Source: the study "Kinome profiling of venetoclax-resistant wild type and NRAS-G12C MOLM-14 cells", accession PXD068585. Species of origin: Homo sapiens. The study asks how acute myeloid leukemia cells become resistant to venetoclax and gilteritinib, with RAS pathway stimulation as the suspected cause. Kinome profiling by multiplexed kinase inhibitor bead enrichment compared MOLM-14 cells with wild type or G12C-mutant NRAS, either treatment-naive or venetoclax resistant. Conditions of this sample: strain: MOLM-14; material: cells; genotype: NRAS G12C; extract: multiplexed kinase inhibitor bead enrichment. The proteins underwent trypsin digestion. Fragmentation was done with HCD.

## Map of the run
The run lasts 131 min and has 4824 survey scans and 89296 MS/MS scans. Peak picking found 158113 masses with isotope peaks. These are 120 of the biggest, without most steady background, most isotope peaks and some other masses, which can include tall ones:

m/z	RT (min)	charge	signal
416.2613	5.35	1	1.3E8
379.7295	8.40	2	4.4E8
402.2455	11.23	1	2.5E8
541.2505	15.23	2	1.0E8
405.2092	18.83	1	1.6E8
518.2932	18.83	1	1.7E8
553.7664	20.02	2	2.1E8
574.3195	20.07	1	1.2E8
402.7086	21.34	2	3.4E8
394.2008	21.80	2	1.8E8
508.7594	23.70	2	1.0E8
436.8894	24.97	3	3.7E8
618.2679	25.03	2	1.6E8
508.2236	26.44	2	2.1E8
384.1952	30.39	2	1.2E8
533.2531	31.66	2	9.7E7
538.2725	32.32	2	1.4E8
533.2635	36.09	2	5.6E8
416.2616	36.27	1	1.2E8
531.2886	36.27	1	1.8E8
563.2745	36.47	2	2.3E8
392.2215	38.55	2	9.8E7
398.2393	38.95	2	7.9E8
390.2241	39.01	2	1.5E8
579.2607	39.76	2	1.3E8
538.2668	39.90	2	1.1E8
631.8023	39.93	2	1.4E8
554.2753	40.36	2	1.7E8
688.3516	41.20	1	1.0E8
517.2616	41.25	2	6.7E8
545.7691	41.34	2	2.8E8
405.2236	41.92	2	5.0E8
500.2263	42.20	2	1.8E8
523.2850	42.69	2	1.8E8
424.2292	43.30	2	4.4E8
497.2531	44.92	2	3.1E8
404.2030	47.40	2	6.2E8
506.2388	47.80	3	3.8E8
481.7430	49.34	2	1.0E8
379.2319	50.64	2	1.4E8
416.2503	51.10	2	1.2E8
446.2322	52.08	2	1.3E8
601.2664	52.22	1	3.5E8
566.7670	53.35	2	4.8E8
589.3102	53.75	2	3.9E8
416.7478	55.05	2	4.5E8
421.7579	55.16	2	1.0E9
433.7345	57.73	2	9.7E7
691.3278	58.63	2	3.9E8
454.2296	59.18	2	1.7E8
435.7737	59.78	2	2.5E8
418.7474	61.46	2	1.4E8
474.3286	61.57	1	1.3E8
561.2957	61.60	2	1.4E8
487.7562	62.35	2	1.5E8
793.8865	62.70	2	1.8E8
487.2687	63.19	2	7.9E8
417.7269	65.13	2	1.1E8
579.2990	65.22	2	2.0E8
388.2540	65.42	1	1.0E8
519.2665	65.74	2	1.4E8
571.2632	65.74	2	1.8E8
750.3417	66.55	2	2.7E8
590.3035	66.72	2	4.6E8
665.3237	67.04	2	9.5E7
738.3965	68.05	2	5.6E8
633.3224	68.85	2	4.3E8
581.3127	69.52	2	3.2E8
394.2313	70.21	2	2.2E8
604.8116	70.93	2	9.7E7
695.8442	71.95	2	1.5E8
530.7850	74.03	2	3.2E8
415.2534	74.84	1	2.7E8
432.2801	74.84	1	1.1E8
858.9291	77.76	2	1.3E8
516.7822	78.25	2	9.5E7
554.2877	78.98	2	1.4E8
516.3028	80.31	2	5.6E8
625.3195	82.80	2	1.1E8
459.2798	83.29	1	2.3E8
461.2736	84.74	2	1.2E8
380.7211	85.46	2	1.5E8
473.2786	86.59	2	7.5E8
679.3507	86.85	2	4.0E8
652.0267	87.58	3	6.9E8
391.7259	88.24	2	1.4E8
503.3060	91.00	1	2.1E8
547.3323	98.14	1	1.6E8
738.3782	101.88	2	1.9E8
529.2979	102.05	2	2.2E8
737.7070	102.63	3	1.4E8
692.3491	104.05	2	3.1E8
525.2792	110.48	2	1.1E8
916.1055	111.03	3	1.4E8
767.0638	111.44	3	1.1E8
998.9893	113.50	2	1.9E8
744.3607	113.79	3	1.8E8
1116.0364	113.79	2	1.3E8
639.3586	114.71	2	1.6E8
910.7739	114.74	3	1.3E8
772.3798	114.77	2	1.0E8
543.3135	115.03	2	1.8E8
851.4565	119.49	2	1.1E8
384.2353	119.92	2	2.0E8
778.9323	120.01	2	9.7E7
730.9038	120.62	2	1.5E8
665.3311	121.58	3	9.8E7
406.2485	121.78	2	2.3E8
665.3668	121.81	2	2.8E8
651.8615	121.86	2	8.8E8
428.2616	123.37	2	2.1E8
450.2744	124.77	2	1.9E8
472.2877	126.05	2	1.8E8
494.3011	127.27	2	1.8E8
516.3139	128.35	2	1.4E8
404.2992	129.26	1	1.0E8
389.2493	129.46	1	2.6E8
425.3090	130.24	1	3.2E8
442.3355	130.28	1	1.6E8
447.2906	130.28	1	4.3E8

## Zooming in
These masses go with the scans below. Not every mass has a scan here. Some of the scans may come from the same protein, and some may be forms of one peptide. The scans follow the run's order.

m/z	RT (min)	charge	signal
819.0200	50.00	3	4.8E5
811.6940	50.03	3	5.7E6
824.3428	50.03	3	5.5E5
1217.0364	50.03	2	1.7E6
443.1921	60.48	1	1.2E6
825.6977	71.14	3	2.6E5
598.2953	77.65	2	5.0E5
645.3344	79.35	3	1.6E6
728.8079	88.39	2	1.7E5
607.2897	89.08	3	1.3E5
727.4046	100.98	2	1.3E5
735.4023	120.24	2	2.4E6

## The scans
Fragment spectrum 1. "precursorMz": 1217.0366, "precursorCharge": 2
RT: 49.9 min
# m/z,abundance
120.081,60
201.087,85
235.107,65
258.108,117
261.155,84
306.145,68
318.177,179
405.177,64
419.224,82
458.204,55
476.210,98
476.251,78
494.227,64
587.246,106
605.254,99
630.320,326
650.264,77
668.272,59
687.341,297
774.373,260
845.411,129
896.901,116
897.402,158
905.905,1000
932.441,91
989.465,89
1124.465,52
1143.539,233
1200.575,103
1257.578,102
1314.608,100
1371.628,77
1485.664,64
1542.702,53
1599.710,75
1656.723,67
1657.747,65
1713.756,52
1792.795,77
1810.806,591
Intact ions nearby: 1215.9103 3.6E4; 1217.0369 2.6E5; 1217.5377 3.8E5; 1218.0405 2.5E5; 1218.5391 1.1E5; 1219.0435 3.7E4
Matched peaks: 261.155 = y3 +GGK | 318.177 = y4 +G | 419.224 = y5 +T | 476.251 = y6 +G | 630.320 = y8 +PG | 687.341 = y9 +G | 774.373 = y10 +S | 845.411 = y11 +A | 932.441 = y12 +S | 989.465 = y13 +G | 1143.539 = y15 +PG | 1257.578 = y17 +GG | 1314.608 = y18 +G | 1371.628 = y19 +G | 1485.664 = y21 +GG | 1542.702 = y22 +G | 1599.710 = y23 +G | 1656.723 = y24 +G | 1713.756 = y25 +G | 1810.806 = y26 +P | 905.905 = y26 2+ | 494.227 = b5 | 1792.795 = y26-H2O | 896.901 = y26-H2O 2+ | 897.402 = y26-NH3 2+ | 258.108 = b3-H2O | 405.177 = b4-H2O | 476.210 = b5-H2O | 605.254 = b6-H2O | 201.087 = int AE | 235.107 = int SF | 306.145 = int SFA | 120.081 = imm(F)
Top hit: TSSFAEPGGGGGGGGGGPGGSASGPGGTGGGK
Estimated confidence: 99%
Other contenders: nothing close
From: Glycogen synthase kinase-3 alpha (GSK3A, P49840)

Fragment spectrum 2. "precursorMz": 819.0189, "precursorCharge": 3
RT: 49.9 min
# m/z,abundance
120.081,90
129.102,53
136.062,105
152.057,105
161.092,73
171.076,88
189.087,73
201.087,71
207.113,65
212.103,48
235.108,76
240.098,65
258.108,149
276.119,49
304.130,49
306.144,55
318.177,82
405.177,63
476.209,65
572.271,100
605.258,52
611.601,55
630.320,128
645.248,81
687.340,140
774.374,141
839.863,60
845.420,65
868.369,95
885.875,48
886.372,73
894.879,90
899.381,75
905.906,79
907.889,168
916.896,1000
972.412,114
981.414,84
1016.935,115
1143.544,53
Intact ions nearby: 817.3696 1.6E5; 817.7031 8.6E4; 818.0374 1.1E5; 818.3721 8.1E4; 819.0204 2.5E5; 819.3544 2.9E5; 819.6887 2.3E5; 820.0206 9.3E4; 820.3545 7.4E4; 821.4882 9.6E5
Matched peaks: 318.177 = y4 | 630.320 = y8 | 687.340 = y9 +G | 774.374 = y10 +S | 845.420 = y11 +A | 1143.544 = y15 | 572.271 = y15 2+ | 905.906 = y26 2+ | 981.414 = y27 2+ +E(na) | 1016.935 = y28 2+ +A | 189.087 = b2 +TS | 276.119 = b3 +S | 645.248 = b6 +FAE(na) | 129.102 = y1-H2O | 972.412 = y27-H2O 2+ | 171.076 = b2-H2O | 258.108 = b3-H2O | 405.177 = b4-H2O | 476.209 = b5-H2O | 161.092 = a2 | 207.113 = int SF-CO | 212.103 = int PGG | 235.108 = int SF | 306.144 = int SFA | 120.081 = imm(F)
Top hit: TSSFAEPGGGGGGGGGGPGGSASGPGGTGGGK + a sodium ion in place of a proton (+21.982 Da) (site open)
Estimated confidence: 40%
Other contenders: nothing close
From: Glycogen synthase kinase-3 alpha (GSK3A, P49840), if the peptide is right

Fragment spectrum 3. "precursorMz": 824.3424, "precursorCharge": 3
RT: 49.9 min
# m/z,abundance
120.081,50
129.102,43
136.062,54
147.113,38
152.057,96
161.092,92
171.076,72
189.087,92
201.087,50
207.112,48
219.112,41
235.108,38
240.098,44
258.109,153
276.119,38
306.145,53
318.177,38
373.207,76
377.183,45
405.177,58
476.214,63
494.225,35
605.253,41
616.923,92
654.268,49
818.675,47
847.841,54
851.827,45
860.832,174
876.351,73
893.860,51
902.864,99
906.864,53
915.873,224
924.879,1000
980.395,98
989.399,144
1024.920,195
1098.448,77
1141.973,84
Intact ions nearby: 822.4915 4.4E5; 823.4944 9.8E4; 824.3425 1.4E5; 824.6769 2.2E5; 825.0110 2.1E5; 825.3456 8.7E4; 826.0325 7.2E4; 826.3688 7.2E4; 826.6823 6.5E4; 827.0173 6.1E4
Matched peaks: no ion series assigned
Top hit: no peptide assigned

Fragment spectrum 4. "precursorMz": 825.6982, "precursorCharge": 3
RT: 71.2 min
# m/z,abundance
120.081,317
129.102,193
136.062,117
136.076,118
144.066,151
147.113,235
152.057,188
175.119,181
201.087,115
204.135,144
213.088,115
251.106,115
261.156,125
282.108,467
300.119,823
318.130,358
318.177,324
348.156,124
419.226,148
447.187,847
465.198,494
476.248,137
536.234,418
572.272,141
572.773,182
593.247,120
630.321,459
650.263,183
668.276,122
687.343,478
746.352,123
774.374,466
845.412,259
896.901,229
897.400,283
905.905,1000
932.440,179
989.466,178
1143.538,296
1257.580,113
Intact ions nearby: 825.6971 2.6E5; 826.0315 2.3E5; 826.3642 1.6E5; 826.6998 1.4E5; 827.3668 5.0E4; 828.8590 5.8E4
Against scan 1, the neutral mass is about 42.01 Da heavier. Recurring here: scan 1's y9, y10, y11, y12, y13, y15, y17 and y26 2+. Shifted by that mass: that scan's b5 to 536.234.
Matched peaks: 147.113 = y1 +K | 204.135 = y2 +G | 261.156 = y3 +G | 318.177 = y4 +G | 419.226 = y5 +T | 476.248 = y6 +G | 630.321 = y8 +PG | 687.343 = y9 +G | 774.374 = y10 +S | 845.412 = y11 +A | 932.440 = y12 +S | 989.466 = y13 +G | 1143.538 = y15 +PG | 572.272 = y15 2+ | 1257.580 = y17 +GG | 905.905 = y26 2+ | 144.066 = b1 +(ac)-T | 318.130 = b3 +SS | 465.198 = b4 +F | 536.234 = b5 +A | 129.102 = y1-H2O | 896.901 = y26-H2O 2+ | 897.400 = y26-NH3 2+ | 213.088 = b2-H2O | 300.119 = b3-H2O | 447.187 = b4-H2O | 201.087 = int AE | 348.156 = int FAE | 120.081 = imm(F) | 572.773 = y15 2+ M+1
Top hit: (ac)-TSSFAEPGGGGGGGGGGPGGSASGPGGTGGGK
Estimated confidence: 90%
Other contenders: nothing close
From: Glycogen synthase kinase-3 alpha (GSK3A, P49840)

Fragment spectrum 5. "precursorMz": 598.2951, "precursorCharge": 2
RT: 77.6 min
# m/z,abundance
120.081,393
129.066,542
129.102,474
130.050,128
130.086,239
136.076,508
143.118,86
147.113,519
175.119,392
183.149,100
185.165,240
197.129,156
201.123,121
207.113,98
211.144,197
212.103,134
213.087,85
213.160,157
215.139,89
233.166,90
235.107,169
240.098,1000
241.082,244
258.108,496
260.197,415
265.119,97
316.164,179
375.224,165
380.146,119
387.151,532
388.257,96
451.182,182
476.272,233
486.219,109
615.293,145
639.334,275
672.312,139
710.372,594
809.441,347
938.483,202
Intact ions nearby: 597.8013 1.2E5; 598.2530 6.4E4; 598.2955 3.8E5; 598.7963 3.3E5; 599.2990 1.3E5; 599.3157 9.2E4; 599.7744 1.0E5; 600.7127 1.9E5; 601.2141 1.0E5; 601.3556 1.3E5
Matched peaks: 147.113 = y1 +K | 260.197 = y2 +I | 375.224 = y3 +D | 476.272 = y4 +T | 639.334 = y5 +Y | 710.372 = y6 +A | 809.441 = y7 +V | 938.483 = y8 +E | 130.050 = b1 +(ac)-S | 258.108 = b2 +Q | 387.151 = b3 +E | 486.219 = b4 +V | 129.102 = y1-H2O | 130.086 = y1-NH3 | 240.098 = b2-H2O | 241.082 = b2-NH3 | 207.113 = int AY-CO | 235.107 = int AY | 265.119 = int YT | 380.146 = int YTD | 451.182 = int AYTD | 136.076 = imm(Y)
Top hit: (ac)-SQEVAYTDIK
Estimated confidence: 90%
Other contenders: nothing close
From: Glycogen synthase kinase-3 alpha (GSK3A, P49840)

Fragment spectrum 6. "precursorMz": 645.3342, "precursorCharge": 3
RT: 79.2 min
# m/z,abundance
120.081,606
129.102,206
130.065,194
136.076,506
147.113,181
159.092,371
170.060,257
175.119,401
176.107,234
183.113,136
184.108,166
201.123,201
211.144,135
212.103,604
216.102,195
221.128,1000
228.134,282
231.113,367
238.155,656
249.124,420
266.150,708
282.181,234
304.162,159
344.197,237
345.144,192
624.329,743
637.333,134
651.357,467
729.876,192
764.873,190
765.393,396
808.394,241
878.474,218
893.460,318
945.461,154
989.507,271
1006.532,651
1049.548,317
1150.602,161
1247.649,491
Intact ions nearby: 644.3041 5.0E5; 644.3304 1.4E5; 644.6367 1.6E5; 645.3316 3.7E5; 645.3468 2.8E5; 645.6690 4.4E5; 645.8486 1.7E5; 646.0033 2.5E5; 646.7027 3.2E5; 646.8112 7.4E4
Matched peaks: 175.119 = y1 +R | 304.162 = y2 +E | 651.357 = y5 +PHI | 765.393 = y6 +N | 893.460 = y7 +Q | 1049.548 = y9 +GV | 1150.602 = y10 +T | 1247.649 = y11 +P | 624.329 = y11 2+ | 729.876 = y13 2+ +PN | 249.124 = b2 +FT | 231.113 = b2-H2O | 344.197 = b3-H2O | 221.128 = a2 | 184.108 = int NP-CO | 212.103 = int NP | 228.134 = int LN | 120.081 = imm(F)
Top hit: FTLNPNPTGVQNPHIER
Estimated confidence: 99%
Other contenders: nothing close
From: Dual specificity mitogen-activated protein kinase kinase 4 (MAP2K4, P45985)

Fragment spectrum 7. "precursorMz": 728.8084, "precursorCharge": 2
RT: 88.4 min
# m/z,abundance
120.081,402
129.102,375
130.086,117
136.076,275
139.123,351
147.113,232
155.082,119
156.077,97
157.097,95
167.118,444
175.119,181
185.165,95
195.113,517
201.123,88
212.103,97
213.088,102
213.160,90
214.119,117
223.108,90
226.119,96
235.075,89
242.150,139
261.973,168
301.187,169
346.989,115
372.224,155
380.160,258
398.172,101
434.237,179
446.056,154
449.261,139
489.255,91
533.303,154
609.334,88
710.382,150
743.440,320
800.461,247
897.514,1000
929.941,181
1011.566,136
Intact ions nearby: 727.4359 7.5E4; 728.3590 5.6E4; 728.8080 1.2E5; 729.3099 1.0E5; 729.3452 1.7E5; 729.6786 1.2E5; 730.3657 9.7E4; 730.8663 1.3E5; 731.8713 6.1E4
Matched peaks: no ion series assigned
Top hit: unassigned

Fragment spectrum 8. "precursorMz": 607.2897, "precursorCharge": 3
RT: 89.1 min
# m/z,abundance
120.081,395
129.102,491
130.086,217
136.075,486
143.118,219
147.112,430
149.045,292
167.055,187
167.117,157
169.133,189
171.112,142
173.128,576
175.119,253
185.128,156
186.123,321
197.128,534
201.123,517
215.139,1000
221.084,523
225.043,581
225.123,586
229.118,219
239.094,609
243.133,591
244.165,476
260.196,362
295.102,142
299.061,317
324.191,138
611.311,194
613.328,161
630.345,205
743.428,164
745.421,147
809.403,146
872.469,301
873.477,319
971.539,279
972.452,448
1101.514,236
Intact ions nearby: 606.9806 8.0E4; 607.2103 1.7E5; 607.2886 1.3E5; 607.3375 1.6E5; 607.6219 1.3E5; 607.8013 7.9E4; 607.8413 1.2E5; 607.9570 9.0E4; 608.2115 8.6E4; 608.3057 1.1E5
Matched peaks: 147.112 = y1 +K | 260.196 = y2 +L | 201.123 = b2 +IS | 129.102 = y1-H2O | 130.086 = y1-NH3 | 173.128 = a2 | 120.081 = imm(F)
Top hit: ISPEQHW(kyn)DFTAEDLK
Estimated confidence: 25%
Other contenders: nothing close
From: Dual specificity mitogen-activated protein kinase kinase 4 (MAP2K4, P45985), if the peptide is right

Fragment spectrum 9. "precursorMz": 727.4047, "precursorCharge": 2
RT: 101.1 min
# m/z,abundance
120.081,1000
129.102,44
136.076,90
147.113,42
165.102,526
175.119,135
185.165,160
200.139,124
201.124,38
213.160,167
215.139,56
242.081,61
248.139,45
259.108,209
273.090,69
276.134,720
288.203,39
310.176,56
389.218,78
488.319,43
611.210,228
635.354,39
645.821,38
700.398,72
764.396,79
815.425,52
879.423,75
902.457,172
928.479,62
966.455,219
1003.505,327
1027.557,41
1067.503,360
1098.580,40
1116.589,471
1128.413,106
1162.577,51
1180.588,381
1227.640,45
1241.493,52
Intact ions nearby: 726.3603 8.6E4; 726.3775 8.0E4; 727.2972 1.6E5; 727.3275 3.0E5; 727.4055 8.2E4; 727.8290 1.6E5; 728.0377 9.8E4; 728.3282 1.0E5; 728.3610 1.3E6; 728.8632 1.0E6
Matched peaks: 175.119 = y1 +R | 928.479 = y9 | 1027.557 = y10 +V | 310.176 = b3-H2O
Top hit: (+26)-VTTVVATLGQGPER
Estimated confidence: 35%
Other contenders: nothing close
From: Glycogen synthase kinase-3 alpha (GSK3A, P49840), if the peptide is right

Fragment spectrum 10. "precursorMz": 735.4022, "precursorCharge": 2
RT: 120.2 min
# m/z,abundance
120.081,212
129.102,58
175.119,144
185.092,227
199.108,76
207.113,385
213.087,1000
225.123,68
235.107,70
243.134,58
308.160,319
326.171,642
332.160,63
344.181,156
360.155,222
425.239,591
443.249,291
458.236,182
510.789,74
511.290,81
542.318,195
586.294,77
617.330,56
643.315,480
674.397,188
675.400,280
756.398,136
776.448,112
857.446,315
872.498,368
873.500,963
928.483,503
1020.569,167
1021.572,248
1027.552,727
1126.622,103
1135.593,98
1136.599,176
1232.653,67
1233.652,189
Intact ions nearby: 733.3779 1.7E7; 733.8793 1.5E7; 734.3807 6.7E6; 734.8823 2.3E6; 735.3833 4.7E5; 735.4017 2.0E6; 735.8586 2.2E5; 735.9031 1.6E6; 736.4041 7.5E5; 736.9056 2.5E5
Matched peaks: 175.119 = y1 +R | 458.236 = y4 +GPE | 586.294 = y5 +Q | 643.315 = y6 +G | 756.398 = y7 +L | 857.446 = y8 +T | 928.483 = y9 +A | 1027.552 = y10 +V | 1126.622 = y11 +V | 243.134 = b2 +(ac)-VT | 344.181 = b3 +T | 443.249 = b4 +V | 542.318 = b5 +V | 225.123 = b2-H2O | 326.171 = b3-H2O | 425.239 = b4-H2O
Top hit: (ac)-VTTVVATLGQGPER
Estimated confidence: 90%
Other contenders: nothing close
From: Glycogen synthase kinase-3 alpha (GSK3A, P49840)

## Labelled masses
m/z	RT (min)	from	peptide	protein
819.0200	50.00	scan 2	TSSFAEPGGGGGGGGGGPGGSASGPGGTGGGK, carrying a sodium ion in place of a proton (+21.982 Da) at an undetermined site (only a guess)	GSK3A, if the peptide is right
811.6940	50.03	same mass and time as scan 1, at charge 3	TSSFAEPGGGGGGGGGGPGGSASGPGGTGGGK	GSK3A
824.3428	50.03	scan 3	unknown	-
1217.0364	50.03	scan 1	TSSFAEPGGGGGGGGGGPGGSASGPGGTGGGK	GSK3A
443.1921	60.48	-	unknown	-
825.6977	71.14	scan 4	(ac)-TSSFAEPGGGGGGGGGGPGGSASGPGGTGGGK	GSK3A
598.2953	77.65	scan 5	(ac)-SQEVAYTDIK	GSK3A
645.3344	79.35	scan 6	FTLNPNPTGVQNPHIER	MAP2K4
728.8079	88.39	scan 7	unknown	-
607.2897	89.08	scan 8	ISPEQHW(kyn)DFTAEDLK (only a guess)	MAP2K4, if the peptide is right
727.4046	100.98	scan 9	(+26)-VTTVVATLGQGPER (only a guess)	GSK3A, if the peptide is right
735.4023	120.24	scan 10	(ac)-VTTVVATLGQGPER	GSK3A

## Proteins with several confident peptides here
- Scans 1, 4, 5 and 10: 3 peptides of Glycogen synthase kinase-3 alpha (GSK3A, P49840). These scans cover residues 19-50 and 100-123 of its 483 residues. Scans 2 and 9 may belong here too.